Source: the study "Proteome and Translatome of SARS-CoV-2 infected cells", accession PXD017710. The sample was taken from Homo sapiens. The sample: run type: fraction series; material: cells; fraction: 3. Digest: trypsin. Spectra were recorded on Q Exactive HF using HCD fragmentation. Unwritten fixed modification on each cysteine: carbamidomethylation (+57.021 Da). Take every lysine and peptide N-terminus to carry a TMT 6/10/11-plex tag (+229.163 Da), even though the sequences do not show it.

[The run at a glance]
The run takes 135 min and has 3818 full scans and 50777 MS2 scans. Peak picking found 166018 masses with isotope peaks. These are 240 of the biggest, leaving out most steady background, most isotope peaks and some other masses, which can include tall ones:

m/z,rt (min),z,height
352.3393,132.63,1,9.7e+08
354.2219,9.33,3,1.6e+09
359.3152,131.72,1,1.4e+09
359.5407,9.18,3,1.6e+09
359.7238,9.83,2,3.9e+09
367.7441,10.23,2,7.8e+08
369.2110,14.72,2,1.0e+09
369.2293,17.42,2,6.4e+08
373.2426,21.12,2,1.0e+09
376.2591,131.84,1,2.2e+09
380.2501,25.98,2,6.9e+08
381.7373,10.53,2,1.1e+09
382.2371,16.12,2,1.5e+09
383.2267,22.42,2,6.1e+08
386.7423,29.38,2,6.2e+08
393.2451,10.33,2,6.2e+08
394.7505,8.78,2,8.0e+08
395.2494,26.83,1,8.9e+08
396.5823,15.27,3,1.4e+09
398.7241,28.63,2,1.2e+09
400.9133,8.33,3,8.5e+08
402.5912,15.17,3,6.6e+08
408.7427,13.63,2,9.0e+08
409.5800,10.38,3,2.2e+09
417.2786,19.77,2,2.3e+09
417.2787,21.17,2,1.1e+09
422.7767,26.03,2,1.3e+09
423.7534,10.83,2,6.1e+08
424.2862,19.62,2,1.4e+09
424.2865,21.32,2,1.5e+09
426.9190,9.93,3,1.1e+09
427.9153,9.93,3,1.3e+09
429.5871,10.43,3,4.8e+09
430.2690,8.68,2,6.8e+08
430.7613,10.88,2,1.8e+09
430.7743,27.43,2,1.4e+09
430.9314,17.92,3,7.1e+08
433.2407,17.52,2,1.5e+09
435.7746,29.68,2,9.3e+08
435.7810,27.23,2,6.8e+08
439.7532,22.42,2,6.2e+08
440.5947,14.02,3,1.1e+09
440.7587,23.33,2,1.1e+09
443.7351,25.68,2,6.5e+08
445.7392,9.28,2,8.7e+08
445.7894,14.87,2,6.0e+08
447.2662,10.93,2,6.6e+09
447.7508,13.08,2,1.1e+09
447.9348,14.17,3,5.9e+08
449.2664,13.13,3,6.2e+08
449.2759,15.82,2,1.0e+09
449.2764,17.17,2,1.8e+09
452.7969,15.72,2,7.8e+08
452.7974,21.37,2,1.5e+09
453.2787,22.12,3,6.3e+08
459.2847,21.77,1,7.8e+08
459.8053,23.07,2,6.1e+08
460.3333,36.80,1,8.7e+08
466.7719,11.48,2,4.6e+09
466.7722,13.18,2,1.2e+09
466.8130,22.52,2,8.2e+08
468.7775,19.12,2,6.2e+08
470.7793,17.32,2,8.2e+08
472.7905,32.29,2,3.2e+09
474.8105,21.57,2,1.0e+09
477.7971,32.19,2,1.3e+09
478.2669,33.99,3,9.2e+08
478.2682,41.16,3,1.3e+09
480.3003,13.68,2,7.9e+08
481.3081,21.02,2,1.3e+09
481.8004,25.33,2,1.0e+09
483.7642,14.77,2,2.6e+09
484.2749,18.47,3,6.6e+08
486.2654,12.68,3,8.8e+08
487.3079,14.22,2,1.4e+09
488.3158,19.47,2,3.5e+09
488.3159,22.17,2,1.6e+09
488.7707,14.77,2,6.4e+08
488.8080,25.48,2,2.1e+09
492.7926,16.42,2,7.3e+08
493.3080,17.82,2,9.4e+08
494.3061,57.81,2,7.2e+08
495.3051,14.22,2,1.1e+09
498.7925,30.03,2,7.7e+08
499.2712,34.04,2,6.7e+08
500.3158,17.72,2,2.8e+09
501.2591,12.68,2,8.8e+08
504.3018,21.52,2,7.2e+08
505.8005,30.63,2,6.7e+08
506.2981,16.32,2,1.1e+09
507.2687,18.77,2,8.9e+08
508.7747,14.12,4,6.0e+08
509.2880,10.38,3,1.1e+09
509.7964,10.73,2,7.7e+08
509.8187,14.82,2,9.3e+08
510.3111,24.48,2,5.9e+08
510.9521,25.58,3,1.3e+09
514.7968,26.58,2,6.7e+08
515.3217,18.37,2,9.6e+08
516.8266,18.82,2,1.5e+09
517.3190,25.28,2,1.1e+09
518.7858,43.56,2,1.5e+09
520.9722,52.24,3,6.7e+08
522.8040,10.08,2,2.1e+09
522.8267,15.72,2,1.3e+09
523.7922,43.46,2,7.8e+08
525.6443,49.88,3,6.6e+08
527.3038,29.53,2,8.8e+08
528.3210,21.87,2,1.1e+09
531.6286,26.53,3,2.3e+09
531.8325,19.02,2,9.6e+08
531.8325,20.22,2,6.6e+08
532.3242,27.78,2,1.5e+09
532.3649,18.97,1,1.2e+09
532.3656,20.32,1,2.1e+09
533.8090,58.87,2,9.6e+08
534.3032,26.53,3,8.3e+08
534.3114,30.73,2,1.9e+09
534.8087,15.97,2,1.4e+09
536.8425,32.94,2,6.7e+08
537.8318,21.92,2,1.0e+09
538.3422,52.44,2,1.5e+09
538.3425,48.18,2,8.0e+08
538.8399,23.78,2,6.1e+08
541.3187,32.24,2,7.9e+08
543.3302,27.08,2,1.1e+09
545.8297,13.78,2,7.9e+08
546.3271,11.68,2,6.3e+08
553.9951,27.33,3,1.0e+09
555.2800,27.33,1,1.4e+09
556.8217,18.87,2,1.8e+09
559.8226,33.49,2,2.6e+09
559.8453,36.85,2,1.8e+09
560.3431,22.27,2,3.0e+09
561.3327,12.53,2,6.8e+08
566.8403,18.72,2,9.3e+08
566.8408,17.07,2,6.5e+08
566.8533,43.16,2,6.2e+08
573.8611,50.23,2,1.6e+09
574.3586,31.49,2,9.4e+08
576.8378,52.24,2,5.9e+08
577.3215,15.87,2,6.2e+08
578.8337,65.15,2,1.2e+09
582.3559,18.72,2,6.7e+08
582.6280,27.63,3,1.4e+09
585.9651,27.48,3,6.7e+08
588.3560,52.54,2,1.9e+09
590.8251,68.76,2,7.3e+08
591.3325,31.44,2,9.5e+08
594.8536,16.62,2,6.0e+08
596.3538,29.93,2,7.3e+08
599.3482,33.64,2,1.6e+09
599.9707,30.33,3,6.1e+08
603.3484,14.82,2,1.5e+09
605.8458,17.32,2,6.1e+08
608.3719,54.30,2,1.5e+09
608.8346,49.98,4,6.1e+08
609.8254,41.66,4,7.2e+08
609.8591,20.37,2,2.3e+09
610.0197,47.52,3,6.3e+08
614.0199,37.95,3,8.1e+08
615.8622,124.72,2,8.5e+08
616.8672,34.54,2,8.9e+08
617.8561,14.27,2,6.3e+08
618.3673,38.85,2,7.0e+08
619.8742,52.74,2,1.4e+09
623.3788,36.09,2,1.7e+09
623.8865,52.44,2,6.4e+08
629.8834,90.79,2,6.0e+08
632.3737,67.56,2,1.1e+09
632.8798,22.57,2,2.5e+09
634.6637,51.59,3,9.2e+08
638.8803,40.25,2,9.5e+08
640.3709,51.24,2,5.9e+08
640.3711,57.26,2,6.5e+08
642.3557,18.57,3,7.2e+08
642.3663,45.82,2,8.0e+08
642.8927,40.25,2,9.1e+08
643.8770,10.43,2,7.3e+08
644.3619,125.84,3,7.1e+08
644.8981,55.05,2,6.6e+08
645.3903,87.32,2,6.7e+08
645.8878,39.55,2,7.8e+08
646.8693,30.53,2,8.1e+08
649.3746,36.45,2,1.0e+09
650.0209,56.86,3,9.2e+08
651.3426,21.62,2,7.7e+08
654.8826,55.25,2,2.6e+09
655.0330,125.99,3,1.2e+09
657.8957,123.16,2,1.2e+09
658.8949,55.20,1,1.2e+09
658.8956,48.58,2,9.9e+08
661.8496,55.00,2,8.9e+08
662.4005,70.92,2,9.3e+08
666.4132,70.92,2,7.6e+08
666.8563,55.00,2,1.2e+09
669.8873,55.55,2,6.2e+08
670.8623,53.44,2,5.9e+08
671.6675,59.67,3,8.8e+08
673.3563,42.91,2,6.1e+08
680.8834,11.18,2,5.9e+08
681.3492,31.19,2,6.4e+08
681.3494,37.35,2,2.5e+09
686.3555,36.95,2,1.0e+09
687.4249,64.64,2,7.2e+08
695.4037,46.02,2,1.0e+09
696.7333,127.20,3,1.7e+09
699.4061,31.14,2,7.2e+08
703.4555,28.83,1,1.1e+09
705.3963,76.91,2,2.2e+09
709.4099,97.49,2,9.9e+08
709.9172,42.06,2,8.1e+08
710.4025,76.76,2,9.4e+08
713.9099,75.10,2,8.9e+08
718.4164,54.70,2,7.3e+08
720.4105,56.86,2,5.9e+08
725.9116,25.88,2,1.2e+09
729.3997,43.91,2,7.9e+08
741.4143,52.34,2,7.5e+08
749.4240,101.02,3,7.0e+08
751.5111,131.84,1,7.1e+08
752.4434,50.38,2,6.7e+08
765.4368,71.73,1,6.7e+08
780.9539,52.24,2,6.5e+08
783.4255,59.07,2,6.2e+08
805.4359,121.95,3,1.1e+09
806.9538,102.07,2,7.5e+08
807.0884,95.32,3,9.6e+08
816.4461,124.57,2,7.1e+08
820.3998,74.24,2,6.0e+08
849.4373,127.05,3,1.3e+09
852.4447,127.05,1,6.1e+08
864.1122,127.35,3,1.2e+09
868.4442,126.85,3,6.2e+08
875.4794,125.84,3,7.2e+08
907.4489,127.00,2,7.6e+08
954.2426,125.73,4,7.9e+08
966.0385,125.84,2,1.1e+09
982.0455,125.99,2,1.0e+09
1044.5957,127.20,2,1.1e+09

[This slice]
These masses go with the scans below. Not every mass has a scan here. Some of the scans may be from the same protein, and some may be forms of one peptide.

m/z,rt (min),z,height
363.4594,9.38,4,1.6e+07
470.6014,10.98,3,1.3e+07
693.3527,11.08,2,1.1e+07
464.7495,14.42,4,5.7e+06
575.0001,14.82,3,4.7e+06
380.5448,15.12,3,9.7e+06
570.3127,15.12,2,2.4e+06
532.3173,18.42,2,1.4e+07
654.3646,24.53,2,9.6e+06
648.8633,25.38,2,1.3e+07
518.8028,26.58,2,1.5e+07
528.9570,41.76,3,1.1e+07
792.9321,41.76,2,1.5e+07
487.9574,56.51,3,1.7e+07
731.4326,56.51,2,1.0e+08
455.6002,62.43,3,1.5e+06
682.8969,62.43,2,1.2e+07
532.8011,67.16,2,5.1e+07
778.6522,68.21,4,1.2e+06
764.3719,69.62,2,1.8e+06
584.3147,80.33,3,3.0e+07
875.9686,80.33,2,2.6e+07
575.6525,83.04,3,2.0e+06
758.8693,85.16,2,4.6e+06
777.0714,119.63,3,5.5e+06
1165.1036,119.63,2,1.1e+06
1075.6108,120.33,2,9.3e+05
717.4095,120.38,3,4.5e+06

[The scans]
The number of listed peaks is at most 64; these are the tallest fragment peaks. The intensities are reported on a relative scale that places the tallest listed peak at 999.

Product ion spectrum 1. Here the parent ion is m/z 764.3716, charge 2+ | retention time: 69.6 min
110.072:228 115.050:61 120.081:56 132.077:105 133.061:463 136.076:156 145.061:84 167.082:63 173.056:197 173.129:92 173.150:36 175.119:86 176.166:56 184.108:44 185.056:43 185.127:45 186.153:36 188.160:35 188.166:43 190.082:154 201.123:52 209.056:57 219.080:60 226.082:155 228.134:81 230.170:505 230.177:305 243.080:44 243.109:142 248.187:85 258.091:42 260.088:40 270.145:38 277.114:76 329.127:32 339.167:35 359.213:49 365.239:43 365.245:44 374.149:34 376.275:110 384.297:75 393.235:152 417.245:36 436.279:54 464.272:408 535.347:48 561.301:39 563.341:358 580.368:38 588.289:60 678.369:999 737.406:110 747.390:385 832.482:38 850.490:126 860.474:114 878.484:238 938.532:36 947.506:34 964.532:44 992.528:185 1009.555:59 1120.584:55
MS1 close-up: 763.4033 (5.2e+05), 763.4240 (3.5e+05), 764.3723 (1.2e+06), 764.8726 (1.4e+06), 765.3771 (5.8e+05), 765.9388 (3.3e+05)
Candidate: YAVDSLNQMSGN
Estimated probability: 99%
From: Iron-sulfur clusters transporter ABCB7, mitochondrial (ABCB7, O75027)
Ion assignments:
115.050	y1-H2O
133.061	y1
136.076	imm. Y
145.061	SG internal
173.056	y2-NH3
173.129	SL-CO internal
190.082	y2
201.123	SL internal
219.080	MS internal
228.134	LN internal
230.170	intact tag
243.109	NQ internal
260.088	y3-NH3
277.114	y3
365.239	a1
374.149	NQM internal
393.235	b1
436.279	a2
464.272	b2
535.347	a3
563.341	b3
678.369	b4
747.390	b5-H2O
850.490	a6
860.474	b6-H2O
878.484	b6
964.532	a7
992.528	b7
1120.584	b8

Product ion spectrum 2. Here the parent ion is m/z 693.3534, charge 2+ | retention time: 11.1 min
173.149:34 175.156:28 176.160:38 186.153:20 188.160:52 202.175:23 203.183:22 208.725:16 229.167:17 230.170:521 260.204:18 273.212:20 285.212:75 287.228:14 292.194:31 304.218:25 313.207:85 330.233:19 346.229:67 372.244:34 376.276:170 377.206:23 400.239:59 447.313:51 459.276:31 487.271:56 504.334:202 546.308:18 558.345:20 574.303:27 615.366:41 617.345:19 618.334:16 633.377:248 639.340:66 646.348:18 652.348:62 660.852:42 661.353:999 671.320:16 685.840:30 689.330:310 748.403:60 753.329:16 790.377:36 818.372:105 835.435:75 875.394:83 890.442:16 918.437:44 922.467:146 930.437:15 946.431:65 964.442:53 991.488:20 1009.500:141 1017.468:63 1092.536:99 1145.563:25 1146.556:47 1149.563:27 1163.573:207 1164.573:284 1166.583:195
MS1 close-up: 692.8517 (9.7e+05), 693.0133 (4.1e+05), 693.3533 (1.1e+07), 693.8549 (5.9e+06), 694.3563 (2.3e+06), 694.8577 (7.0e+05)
Candidate: M(+15.99)SSSDEGAK
Estimated probability: 99%
From: Sialidase-1 (NEU1, Q99519)
Ion assignments:
230.170	intact tag
376.276	y1
377.206	b1
400.239	b2-CH4SO
447.313	y2
487.271	b3-CH4SO
504.334	y3
574.303	b4-CH4SO
615.366	y4-H2O
633.377	y4
661.353	p-CH4SO^2+
689.330	b5-CH4SO
748.403	y5
753.329	b5
818.372	b6-CH4SO
835.435	y6
875.394	b7-CH4SO
922.467	y7
946.431	b8-CH4SO
991.488	y8-H2O
1009.500	y8

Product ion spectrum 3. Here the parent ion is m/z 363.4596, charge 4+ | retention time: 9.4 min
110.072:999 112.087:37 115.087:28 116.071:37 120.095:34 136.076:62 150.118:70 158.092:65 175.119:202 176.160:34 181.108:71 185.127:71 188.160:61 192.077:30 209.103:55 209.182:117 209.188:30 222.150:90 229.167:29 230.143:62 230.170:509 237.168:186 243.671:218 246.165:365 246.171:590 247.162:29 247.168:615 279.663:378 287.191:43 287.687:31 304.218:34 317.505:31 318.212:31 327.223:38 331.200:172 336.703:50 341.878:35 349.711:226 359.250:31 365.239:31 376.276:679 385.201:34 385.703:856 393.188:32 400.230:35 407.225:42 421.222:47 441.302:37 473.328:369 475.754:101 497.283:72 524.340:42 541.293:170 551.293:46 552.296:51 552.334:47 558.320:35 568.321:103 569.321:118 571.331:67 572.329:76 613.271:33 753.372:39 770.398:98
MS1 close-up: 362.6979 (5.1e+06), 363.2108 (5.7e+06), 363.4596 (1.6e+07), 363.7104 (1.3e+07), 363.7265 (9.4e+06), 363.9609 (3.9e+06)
Candidate: GRDPDAHPK
Estimated probability: 99%
From: WASH complex subunit 2A (WASHC2A, Q641Q2)
Ion assignments:
110.072	imm. H
112.087	imm. R-NH3
181.108	AH-CO internal
209.103	AH internal
222.150	b2^2+
230.170	intact tag
237.168	y2^2+
279.663	b3^2+
287.191	b1
359.250	y1-NH3
376.276	y1
385.703	b5^2+
421.222	b6^2+
473.328	y2
541.293	b3-NH3
558.320	b3
753.372	b5-NH3
770.398	b5

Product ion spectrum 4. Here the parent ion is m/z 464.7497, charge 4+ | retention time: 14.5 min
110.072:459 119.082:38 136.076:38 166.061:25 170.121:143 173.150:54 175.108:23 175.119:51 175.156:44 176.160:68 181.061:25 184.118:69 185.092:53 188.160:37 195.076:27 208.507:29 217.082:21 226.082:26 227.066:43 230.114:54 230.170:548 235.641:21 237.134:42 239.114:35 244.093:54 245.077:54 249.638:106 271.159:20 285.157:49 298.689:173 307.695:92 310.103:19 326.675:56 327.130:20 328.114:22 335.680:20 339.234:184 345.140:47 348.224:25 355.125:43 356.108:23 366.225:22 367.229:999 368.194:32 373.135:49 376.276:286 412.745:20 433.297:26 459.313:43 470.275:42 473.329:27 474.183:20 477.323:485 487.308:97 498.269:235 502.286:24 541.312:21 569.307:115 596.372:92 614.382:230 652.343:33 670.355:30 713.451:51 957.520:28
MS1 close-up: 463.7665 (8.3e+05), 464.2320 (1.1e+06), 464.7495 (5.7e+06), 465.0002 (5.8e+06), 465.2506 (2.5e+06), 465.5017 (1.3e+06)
Candidate: HMATTQDEVHTK
Estimated probability: 99%
From: Lymphocyte antigen 75 (LY75, O60449)
Ion assignments:
110.072	imm. H
184.118	b1^2+
217.082	DE-CO internal
227.066	DE-H2O internal
230.114	TQ internal
230.170	intact tag
237.134	VH internal
239.114	HT internal
244.093	QD internal
245.077	DE internal
249.638	b2^2+
285.157	b3^2+
298.689	y3-H2O^2+
307.695	y3^2+
326.675	b4-H2O^2+
327.130	TQD-H2O internal
335.680	b4^2+
339.234	a1
345.140	TQD internal
348.224	y4-H2O^2+
355.125	QDE-H2O internal
367.229	b1
373.135	QDE internal
376.276	y1
412.745	y5-H2O^2+
459.313	y2-H2O
470.275	a2
474.183	TQDE internal
477.323	y2
498.269	b2
541.312	a3
569.307	b3
596.372	y3-H2O
614.382	y3
652.343	b4-H2O
670.355	b4
713.451	y4
957.520	y6

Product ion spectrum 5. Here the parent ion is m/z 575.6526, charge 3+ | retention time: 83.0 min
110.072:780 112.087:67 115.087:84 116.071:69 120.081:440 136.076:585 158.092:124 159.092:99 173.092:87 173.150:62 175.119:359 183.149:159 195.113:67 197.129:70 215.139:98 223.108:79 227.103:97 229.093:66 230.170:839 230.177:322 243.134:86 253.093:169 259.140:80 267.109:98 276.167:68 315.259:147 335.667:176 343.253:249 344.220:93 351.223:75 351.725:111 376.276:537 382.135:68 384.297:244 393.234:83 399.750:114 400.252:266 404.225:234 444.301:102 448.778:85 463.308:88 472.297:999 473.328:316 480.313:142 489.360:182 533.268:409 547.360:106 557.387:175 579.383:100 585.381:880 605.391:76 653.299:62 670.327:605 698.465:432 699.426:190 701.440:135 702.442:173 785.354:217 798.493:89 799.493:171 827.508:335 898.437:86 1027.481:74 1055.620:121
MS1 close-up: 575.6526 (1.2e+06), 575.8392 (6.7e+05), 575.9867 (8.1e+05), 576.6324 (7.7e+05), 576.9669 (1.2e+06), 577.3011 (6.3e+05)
Candidate: LELLELDHEQTR
Estimated probability: 99%
From: Protein bicaudal D homolog 2 (BICD2, Q8TD16)
Ion assignments:
110.072	imm. H
112.087	imm. R-NH3
158.092	y1-NH3
175.119	y1
215.139	EL-CO internal
230.170	intact tag
243.134	EL internal
253.093	DH internal
259.140	y2-NH3
267.109	HE internal
276.167	y2
315.259	a1
335.667	y5^2+
343.253	b1
382.135	DHE internal
404.225	y3
444.301	a2
472.297	b2
533.268	y4
557.387	a3
585.381	b3
653.299	y5-NH3
670.327	y5
698.465	b4
785.354	y6
827.508	b5
898.437	y7
1027.481	y8
1055.620	b7

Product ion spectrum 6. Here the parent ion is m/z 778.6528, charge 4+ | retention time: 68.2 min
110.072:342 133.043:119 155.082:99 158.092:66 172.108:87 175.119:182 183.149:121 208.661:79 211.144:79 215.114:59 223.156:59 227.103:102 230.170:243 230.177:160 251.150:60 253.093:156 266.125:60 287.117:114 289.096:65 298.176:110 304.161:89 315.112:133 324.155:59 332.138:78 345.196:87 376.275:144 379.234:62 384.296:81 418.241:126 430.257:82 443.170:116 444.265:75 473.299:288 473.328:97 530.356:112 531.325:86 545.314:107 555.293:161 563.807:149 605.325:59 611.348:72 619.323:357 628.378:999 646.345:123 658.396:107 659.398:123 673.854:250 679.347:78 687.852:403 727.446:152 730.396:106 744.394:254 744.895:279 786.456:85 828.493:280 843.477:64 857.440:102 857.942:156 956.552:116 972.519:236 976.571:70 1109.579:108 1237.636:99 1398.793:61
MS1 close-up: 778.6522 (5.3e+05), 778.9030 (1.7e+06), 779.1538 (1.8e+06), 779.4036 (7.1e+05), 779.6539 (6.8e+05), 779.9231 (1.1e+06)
Candidate: DVTLQGEHQHLPEPGCQQTVPLSVGR
Estimated probability: 99%
From: Methenyltetrahydrofolate synthase domain-containing protein (MTHFSD, Q2M296)
Ion assignments:
110.072	imm. H
133.043	imm. C(cam)
155.082	PG internal
158.092	y1-NH3
175.119	y1
183.149	LP-CO internal
211.144	LP internal
215.114	y2-NH3
223.156	HL-CO internal
227.103	PE internal
230.170	intact tag
251.150	HL internal
266.125	HQ internal
289.096	CQ internal
298.176	TVP internal
315.112	PGC internal
324.155	PEP internal
345.196	b1
418.241	y4
443.170	PGCQ internal
444.265	b2
531.325	y5
545.314	b3
555.293	b8^2+
611.348	y6-NH3
619.323	b9^2+
628.378	y6
658.396	b4
687.852	b10^2+
727.446	y7
744.394	b11^2+
744.895	b11^2+ isotope
786.456	b5
828.493	y8
843.477	b6
857.440	b13^2+
857.942	b13^2+ isotope
956.552	y9
972.519	b7
1109.579	b8
1237.636	b9

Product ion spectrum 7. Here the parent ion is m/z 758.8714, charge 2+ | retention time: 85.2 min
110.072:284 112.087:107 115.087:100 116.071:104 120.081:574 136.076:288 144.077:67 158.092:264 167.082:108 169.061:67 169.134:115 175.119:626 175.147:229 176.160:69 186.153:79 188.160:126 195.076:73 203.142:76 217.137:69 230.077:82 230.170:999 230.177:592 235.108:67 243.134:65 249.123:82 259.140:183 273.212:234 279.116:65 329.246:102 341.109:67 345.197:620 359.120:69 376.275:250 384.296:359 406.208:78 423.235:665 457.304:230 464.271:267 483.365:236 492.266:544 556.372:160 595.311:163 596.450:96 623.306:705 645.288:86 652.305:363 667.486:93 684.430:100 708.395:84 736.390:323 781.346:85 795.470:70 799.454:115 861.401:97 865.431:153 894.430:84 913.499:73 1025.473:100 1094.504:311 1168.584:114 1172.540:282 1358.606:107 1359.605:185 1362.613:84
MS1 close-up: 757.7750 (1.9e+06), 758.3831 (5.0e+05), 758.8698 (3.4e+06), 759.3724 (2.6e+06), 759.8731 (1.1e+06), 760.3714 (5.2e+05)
Candidate: DFMIQ(+0.98)GGDFTR
Estimated probability: 99%
From: Peptidyl-prolyl cis-trans isomerase B (PPIB, P23284)
Ion assignments:
112.087	imm. R-NH3
120.081	imm. F
158.092	y1-NH3
175.119	y1
230.077	GGD internal
230.170	intact tag
243.134	IQ(+0.98) internal
249.123	FT internal
259.140	y2-NH3
279.116	FM internal
345.197	b1
359.120	Q(+0.98)GGD internal
406.208	y3-NH3
423.235	y3
464.271	a2
492.266	b2
595.311	a3
623.306	b3
652.305	y6
708.395	a4
736.390	b4
781.346	y7
865.431	b5
894.430	y8
1025.473	y9
1094.504	b8
1172.540	y10

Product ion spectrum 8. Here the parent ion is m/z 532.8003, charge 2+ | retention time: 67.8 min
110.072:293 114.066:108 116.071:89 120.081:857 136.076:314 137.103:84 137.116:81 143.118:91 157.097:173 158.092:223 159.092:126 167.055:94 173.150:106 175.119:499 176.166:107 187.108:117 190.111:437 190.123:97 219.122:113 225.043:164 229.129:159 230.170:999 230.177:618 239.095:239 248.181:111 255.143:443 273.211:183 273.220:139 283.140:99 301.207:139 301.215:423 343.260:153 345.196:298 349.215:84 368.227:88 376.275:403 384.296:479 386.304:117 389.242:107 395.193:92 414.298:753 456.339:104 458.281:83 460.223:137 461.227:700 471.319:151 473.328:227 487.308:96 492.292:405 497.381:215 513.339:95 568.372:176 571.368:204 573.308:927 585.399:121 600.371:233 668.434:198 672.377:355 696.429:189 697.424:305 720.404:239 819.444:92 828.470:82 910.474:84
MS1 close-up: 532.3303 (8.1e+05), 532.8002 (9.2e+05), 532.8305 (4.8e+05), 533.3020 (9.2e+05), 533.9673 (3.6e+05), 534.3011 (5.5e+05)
Candidate: DLDVFAR
Estimated probability: 99%
From: Methenyltetrahydrofolate synthase domain-containing protein (MTHFSD, Q2M296)
Ion assignments:
120.081	imm. F
158.092	y1-NH3
175.119	y1
229.129	y2-NH3
230.170	intact tag
345.196	b1
458.281	b2
492.292	y4
573.308	b3
672.377	b4
720.404	y6
819.444	b5

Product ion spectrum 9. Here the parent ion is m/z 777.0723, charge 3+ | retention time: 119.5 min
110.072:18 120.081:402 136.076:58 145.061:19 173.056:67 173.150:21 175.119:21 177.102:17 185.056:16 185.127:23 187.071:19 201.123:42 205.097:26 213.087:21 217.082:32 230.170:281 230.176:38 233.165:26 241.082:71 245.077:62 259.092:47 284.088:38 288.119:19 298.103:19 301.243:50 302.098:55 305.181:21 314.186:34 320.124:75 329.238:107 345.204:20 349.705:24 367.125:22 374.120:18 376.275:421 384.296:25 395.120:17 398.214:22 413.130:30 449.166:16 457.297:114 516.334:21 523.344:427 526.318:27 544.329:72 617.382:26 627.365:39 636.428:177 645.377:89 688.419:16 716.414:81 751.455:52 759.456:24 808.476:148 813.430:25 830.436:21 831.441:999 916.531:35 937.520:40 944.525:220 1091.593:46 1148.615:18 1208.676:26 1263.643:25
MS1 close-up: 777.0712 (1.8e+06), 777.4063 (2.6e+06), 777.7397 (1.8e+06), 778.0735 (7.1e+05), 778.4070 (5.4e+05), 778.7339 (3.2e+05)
Candidate: VQSTADIFGDEEGDLFK
Estimated probability: 99%
From: WASH complex subunit 2A (WASHC2A, Q641Q2) (or a close relative)
Ion assignments:
120.081	imm. F
145.061	GD-CO internal
173.056	GD internal
177.102	FG-CO internal
187.071	AD internal
205.097	FG internal
217.082	DE-CO internal
230.170	intact tag
241.082	EE-H2O internal
245.077	DE internal
259.092	EE internal
284.088	GDE-H2O internal
288.119	TAD internal
301.243	a1
302.098	GDE internal
320.124	FGD internal
329.238	b1
374.120	DEE internal
376.275	y1
449.166	FGDE internal
457.297	b2
516.334	a3
523.344	y2
526.318	b3-H2O
544.329	b3
617.382	a4
627.365	b4-H2O
636.428	y3
645.377	b4
688.419	a5
716.414	b5
751.455	y4
808.476	y5
813.430	b6-H2O
831.441	b6
916.531	a7
937.520	y6
944.525	b7
1091.593	b8
1148.615	b9
1263.643	b10

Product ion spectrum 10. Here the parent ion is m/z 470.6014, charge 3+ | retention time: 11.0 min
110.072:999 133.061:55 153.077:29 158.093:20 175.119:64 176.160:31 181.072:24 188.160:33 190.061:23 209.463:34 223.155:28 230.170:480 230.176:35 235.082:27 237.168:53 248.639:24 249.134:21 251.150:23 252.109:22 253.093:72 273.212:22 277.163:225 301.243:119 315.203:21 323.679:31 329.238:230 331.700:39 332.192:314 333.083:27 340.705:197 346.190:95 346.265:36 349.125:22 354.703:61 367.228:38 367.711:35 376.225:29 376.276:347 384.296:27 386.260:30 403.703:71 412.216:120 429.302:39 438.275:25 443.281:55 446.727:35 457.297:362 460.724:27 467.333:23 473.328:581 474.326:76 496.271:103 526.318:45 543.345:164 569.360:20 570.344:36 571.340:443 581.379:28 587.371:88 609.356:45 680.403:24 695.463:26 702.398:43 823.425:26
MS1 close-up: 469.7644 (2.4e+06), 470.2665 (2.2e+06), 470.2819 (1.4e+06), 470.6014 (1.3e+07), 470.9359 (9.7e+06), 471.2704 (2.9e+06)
Candidate: VQNHDNPK
Estimated probability: 99%
From: Iron-sulfur clusters transporter ABCB7, mitochondrial (ABCB7, O75027)
Ion assignments:
110.072	imm. H
230.170	intact tag
237.168	y2^2+
252.109	NH internal
253.093	HD internal
301.243	a1
329.238	b1
346.190	b4-NH3^2+
354.703	b4^2+
376.276	y1
403.703	b5-NH3^2+
412.216	b5^2+
429.302	a2
457.297	b2
460.724	b6-NH3^2+
473.328	y2
543.345	a3
569.360	y3-H2O
570.344	y3-NH3
571.340	b3
587.371	y3
702.398	y4
823.425	b5

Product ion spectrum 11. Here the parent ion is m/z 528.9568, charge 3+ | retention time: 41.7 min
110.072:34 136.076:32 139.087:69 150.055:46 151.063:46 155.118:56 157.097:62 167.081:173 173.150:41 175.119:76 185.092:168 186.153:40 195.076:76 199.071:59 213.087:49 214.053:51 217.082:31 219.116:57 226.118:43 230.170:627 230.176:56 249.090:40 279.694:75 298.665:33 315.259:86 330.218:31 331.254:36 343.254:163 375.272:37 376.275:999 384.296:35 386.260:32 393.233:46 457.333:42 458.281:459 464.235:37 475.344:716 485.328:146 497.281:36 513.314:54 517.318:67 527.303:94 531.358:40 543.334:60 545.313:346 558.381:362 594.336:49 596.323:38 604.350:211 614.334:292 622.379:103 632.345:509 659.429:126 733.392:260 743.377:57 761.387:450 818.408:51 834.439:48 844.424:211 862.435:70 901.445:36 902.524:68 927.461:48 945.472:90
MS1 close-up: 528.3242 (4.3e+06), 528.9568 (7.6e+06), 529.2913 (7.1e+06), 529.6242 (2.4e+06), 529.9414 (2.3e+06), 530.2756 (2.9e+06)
Candidate: LDSSETTM(+15.99)VK
Estimated probability: 99%
From: SUMO-activating enzyme subunit 1 (SAE1, Q9UBE0)
Ion assignments:
199.071	SE-H2O internal
217.082	SE internal
230.170	intact tag
249.090	TM(+15.99) internal
315.259	a1
343.254	b1
376.275	y1
457.333	y2-H2O
458.281	b2
475.344	y2
517.318	a3
527.303	b3-H2O
545.313	b3
558.381	y3-CH4SO
604.350	a4
614.334	b4-H2O
622.379	y3
632.345	b4
659.429	y4-CH4SO
733.392	a5
743.377	b5-H2O
761.387	b5
834.439	a6
844.424	b6-H2O
862.435	b6
945.472	b7-H2O

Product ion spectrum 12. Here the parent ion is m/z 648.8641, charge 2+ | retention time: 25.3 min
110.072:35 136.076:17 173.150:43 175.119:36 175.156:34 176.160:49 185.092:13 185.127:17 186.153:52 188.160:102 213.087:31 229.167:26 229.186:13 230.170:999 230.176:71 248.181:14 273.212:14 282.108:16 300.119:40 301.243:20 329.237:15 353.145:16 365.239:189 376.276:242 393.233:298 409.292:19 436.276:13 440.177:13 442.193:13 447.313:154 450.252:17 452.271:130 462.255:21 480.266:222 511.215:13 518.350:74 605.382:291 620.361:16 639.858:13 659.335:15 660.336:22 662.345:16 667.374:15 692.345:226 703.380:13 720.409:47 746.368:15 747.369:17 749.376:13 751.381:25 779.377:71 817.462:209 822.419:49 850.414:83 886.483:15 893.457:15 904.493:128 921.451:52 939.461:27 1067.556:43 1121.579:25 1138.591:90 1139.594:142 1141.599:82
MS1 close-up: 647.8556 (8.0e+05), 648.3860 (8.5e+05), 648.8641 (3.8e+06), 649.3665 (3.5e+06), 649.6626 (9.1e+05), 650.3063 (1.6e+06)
Candidate: YSPDSAAK
Estimated probability: 99%
From: Lymphocyte antigen 75 (LY75, O60449)
Ion assignments:
136.076	imm. Y
185.092	SP internal
213.087	PD internal
230.170	intact tag
282.108	SPD-H2O internal
300.119	SPD internal
365.239	a1
376.276	y1
393.233	b1
442.193	PDSAA internal
447.313	y2
452.271	a2
462.255	b2-H2O
480.266	b2
518.350	y3
605.382	y4
639.858	p-H2O^2+
692.345	b4
703.380	y5-NH3
720.409	y5
751.381	a5
779.377	b5
817.462	y6
822.419	a6
850.414	b6
886.483	y7-H2O
893.457	a7
904.493	y7
921.451	b7

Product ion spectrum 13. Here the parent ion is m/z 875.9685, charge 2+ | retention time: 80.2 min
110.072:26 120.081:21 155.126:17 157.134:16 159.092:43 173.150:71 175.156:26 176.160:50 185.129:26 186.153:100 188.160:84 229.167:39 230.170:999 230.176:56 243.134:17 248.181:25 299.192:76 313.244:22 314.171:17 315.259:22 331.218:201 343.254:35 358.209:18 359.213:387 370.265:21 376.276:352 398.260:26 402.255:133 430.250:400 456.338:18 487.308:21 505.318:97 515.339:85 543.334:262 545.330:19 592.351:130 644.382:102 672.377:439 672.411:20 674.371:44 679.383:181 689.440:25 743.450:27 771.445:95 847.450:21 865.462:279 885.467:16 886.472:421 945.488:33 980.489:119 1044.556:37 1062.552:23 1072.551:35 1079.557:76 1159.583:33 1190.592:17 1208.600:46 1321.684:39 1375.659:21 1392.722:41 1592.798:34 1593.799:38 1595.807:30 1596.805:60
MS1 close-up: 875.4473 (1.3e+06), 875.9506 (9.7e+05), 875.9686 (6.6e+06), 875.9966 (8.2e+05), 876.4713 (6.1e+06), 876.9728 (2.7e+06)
Candidate: EALEVDWSSEK
Estimated probability: 99%
From: SUMO-activating enzyme subunit 1 (SAE1, Q9UBE0)
Ion assignments:
157.134	AL-CO internal
159.092	imm. W
185.129	AL internal
230.170	intact tag
243.134	LE internal
314.171	ALE internal
331.218	a1
359.213	b1
376.276	y1
402.255	a2
430.250	b2
487.308	y2-H2O
505.318	y2
515.339	a3
543.334	b3
592.351	y3
644.382	a4
672.377	b4
679.383	y4
743.450	a5
771.445	b5
847.450	y5-H2O
865.462	y5
886.472	b6
980.489	y6
1044.556	a7
1072.551	b7
1079.557	y7
1159.583	b8
1190.592	y8-H2O
1208.600	y8
1321.684	y9
1375.659	b10
1392.722	y10

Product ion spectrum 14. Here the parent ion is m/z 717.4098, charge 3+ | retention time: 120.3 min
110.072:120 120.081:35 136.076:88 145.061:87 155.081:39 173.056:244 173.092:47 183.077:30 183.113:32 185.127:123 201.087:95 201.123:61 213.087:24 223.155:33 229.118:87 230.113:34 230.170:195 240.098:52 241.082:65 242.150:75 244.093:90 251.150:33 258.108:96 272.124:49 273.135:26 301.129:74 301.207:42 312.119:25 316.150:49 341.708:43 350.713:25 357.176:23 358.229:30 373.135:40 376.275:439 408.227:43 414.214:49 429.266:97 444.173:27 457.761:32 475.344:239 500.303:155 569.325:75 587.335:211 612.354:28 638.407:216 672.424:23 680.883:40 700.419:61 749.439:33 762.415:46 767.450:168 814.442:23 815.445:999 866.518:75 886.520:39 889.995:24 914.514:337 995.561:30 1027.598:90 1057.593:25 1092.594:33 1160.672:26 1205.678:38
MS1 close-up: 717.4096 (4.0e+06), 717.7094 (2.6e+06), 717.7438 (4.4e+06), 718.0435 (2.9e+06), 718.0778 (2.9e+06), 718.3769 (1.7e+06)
Candidate: AGAASLDVIQEVEYVK
Estimated probability: 99%
From: Probable ATP-dependent RNA helicase DDX41 (DDX41, Q9UJV9)
Ion assignments:
136.076	imm. Y
183.113	SL-H2O internal
201.123	SL internal
229.118	LD internal
230.113	AAS internal
230.170	intact tag
240.098	QE-H2O internal
242.150	IQ internal
258.108	QE internal
301.207	b1
316.150	SLD internal
357.176	QEV internal
358.229	b2
376.275	y1
429.266	b3
475.344	y2
500.303	b4
569.325	b5-H2O
587.335	b5
638.407	y3
672.424	a6
700.419	b6
749.439	y4-H2O
767.450	y4
815.445	b7
866.518	y5
886.520	a8
914.514	b8
995.561	y6
1027.598	b9

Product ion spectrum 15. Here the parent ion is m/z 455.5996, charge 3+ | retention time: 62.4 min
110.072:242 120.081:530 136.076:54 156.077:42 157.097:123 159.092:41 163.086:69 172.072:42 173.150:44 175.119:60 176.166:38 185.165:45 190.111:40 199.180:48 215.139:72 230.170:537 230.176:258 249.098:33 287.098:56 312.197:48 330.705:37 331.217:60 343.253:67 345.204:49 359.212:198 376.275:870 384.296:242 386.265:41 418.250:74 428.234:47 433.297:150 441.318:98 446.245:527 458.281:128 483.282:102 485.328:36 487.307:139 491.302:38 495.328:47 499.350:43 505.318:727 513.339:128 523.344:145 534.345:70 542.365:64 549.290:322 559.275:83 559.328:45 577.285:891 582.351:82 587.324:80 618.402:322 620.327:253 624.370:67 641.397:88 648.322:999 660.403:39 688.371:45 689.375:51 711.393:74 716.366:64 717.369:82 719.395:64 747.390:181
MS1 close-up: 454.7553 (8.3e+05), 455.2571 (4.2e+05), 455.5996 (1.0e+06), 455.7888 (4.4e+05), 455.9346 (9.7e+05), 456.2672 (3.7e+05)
Candidate: ESMAVLEK
Estimated probability: 99%
From: Calcium-binding protein 39 (CAB39, Q9Y376)
Ion assignments:
230.170	intact tag
331.217	a1
359.212	b1
376.275	y1
418.250	a2
428.234	b2-H2O
446.245	b2
487.307	y2-H2O
505.318	y2
549.290	a3
559.275	b3-H2O
577.285	b3
618.402	y3
620.327	a4
648.322	b4
719.395	a5
747.390	b5

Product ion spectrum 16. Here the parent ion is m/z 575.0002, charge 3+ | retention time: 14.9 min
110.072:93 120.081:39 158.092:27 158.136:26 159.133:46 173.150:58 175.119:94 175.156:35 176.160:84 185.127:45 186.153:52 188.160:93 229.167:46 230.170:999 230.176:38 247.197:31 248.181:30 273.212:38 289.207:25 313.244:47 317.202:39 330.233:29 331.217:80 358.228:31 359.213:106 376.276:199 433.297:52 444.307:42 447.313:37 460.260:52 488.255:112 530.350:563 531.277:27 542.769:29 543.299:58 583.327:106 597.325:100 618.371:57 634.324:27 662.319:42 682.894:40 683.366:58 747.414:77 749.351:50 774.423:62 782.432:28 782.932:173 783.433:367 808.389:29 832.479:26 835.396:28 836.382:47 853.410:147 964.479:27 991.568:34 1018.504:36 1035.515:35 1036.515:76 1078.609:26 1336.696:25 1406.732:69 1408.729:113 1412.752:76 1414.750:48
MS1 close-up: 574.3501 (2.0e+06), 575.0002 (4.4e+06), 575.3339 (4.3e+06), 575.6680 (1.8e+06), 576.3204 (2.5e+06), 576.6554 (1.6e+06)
Candidate: EESSSSKPGK
Estimated probability: 99%
From: WASH complex subunit 2A (WASHC2A, Q641Q2) (or a close relative)
Ion assignments:
230.170	intact tag
331.217	a1
359.213	b1
376.276	y1
433.297	y2
444.307	y4^2+
460.260	a2
488.255	b2
530.350	y3
597.325	b7^2+
618.371	y8^2+
634.324	a4
662.319	b4
682.894	y9^2+
749.351	b5
808.389	a6
836.382	b6

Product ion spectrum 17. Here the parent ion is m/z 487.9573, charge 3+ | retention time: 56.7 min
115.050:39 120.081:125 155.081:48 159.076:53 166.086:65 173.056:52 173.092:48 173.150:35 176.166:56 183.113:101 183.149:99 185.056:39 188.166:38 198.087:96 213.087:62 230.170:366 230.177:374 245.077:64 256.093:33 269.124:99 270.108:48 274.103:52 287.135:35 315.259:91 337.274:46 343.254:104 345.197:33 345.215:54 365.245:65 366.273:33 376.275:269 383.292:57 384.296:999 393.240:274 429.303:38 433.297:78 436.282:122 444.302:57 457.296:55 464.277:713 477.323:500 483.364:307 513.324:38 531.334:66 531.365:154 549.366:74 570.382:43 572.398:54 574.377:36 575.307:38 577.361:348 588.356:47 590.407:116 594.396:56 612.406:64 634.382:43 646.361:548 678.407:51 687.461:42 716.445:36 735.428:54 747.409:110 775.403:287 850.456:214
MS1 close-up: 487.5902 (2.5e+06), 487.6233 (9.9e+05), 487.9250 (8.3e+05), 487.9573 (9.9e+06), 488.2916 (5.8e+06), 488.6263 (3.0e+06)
Candidate: ITSDEPLTK
Estimated probability: 99%
From: Ataxin-10 (ATXN10, Q9UBB4)
Ion assignments:
230.170	intact tag
315.259	a1
343.254	b1
376.275	y1
444.302	b2
477.323	y2
513.324	b3-H2O
531.334	b3
572.398	y3-H2O
590.407	y3
646.361	b4
687.461	y4
747.409	a5
775.403	b5

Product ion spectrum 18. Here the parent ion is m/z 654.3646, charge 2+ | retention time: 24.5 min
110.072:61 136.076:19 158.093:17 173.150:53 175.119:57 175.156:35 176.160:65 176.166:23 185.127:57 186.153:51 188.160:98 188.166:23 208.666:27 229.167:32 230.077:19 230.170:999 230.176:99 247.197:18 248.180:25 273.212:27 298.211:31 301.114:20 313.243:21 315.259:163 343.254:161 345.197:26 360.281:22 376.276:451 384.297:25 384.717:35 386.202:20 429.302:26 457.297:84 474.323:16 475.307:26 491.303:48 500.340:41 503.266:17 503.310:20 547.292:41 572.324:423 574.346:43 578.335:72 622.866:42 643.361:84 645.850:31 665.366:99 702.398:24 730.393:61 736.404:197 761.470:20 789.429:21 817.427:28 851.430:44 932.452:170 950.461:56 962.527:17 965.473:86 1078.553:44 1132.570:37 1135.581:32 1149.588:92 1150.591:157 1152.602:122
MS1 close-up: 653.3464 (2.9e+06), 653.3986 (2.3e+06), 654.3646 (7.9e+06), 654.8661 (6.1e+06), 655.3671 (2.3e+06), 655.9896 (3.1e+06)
Candidate: LNDASSDK
Estimated probability: 99%
From: Lymphocyte antigen 75 (LY75, O60449)
Ion assignments:
230.077	ND internal
230.170	intact tag
301.114	NDA internal
315.259	a1
343.254	b1
376.276	y1
429.302	a2
457.297	b2
491.303	y2
572.324	b3
578.335	y3
643.361	b4
645.850	p-NH3^2+
665.366	y4
702.398	a5
730.393	b5
736.404	y5
789.429	a6
817.427	b6
851.430	y6
932.452	b7
965.473	y7

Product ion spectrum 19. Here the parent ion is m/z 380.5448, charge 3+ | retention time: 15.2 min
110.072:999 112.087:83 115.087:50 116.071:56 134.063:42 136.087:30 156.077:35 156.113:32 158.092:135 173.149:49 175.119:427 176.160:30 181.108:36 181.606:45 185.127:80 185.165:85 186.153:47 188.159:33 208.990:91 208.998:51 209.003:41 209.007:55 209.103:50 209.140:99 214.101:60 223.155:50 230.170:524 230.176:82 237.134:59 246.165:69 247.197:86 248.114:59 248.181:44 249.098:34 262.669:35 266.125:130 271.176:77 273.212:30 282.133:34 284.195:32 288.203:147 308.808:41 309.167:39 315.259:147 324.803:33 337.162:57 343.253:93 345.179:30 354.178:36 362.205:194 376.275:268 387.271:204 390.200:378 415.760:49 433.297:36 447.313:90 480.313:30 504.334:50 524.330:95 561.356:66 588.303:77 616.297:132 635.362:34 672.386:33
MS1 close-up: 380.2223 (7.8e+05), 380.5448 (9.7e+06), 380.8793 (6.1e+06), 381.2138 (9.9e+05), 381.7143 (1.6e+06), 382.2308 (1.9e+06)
Candidate: CPEHVLR
Estimated probability: 99%
From: Surfeit locus protein 2 (SURF2, Q15527)
Ion assignments:
110.072	imm. H
112.087	imm. R-NH3
158.092	y1-NH3
175.119	y1
209.140	HV-CO internal
230.170	intact tag
237.134	HV internal
262.669	y4^2+
271.176	y2-NH3
288.203	y2
362.205	a1
387.271	y3
390.200	b1
524.330	y4
588.303	a3
616.297	b3
635.362	y5-H2O

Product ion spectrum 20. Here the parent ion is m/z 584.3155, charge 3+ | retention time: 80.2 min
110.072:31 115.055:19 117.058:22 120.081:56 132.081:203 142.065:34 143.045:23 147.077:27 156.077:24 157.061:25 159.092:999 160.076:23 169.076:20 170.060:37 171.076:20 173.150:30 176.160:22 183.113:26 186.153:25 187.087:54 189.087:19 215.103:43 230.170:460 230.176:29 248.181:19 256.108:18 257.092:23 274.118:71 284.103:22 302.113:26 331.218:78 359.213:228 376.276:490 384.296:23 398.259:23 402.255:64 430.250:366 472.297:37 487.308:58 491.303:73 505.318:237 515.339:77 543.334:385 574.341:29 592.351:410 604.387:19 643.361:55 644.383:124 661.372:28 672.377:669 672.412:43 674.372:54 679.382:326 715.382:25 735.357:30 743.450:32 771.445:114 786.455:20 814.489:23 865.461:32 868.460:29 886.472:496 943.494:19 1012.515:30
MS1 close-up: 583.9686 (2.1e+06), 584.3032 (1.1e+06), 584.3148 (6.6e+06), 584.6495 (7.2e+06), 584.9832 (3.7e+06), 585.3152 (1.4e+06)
The same neutral mass as scan 13, at another charge and at about the same time. The peaks in common include that scan's b4, b5, b6, y1, y2, y3, y4 and y5.
Candidate: EALEVDWSSEK
Estimated probability: 99%
From: SUMO-activating enzyme subunit 1 (SAE1, Q9UBE0)
Ion assignments:
159.092	imm. W
215.103	VD internal
230.170	intact tag
256.108	WS-H2O internal
274.118	WS internal
302.113	DW internal
331.218	a1
359.213	b1
376.276	y1
402.255	a2
430.250	b2
487.308	y2-H2O
505.318	y2
515.339	a3
543.334	b3
574.341	y3-H2O
592.351	y3
644.383	a4
661.372	y4-H2O
672.377	b4
679.382	y4
743.450	a5
771.445	b5
865.461	y5
868.460	b6-H2O
886.472	b6

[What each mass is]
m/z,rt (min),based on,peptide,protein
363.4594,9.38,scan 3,GRDPDAHPK,WASHC2A
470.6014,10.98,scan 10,VQNHDNPK,ABCB7
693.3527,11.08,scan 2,M(+15.99)SSSDEGAK,NEU1
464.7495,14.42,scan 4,HMATTQDEVHTK,LY75
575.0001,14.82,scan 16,EESSSSKPGK,WASHC2A (or a close relative)
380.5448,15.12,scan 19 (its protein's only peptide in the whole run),CPEHVLR,SURF2 (rests on one peptide)
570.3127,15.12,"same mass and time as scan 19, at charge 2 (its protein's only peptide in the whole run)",CPEHVLR,SURF2 (rests on one peptide)
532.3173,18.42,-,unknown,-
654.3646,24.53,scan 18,LNDASSDK,LY75
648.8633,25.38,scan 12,YSPDSAAK,LY75
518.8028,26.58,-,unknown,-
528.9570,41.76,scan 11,LDSSETTM(+15.99)VK,SAE1
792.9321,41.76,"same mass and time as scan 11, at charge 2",LDSSETTM(+15.99)VK,SAE1
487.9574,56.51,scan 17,ITSDEPLTK,ATXN10
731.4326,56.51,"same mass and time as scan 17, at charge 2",ITSDEPLTK,ATXN10
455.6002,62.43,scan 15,ESMAVLEK,CAB39
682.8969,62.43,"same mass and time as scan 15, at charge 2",ESMAVLEK,CAB39
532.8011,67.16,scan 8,DLDVFAR,MTHFSD
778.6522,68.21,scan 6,DVTLQGEHQHLPEPGCQQTVPLSVGR,MTHFSD
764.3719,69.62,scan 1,YAVDSLNQMSGN,ABCB7
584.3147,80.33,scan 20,EALEVDWSSEK,SAE1
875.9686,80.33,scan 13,EALEVDWSSEK,SAE1
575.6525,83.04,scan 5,LELLELDHEQTR,BICD2
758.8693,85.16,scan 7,DFMIQ(+0.98)GGDFTR,PPIB
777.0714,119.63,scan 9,VQSTADIFGDEEGDLFK,WASHC2A (or a close relative)
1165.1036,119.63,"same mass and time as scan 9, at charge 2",VQSTADIFGDEEGDLFK,WASHC2A (or a close relative)
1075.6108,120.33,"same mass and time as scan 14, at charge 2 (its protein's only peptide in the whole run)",AGAASLDVIQEVEYVK,DDX41 (rests on one peptide)
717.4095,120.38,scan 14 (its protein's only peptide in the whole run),AGAASLDVIQEVEYVK,DDX41 (rests on one peptide)

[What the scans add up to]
- Scans 1 and 10: 2 peptides of Iron-sulfur clusters transporter ABCB7, mitochondrial (ABCB7, O75027). These scans cover residues 163-174 and 712-719 of its 752 residues.
- Scans 3, 9 and 16: 3 peptides of WASH complex subunit 2A (WASHC2A, Q641Q2). These scans cover residues 393-402, 476-492 and 827-835 of its 1341 residues. 2 of the peptides could also come from a close relative.
- Scans 4, 12 and 18: 3 peptides of Lymphocyte antigen 75 (LY75, O60449). These scans cover residues 492-499, 941-948 and 1265-1276 of its 1722 residues.
- Scans 6 and 8: 2 peptides of Methenyltetrahydrofolate synthase domain-containing protein (MTHFSD, Q2M296). These scans cover residues 52-58 and 252-277 of its 383 residues.
- Scans 11, 13 and 20: 2 peptides of SUMO-activating enzyme subunit 1 (SAE1, Q9UBE0). These scans cover residues 199-208 and 218-228 of its 346 residues.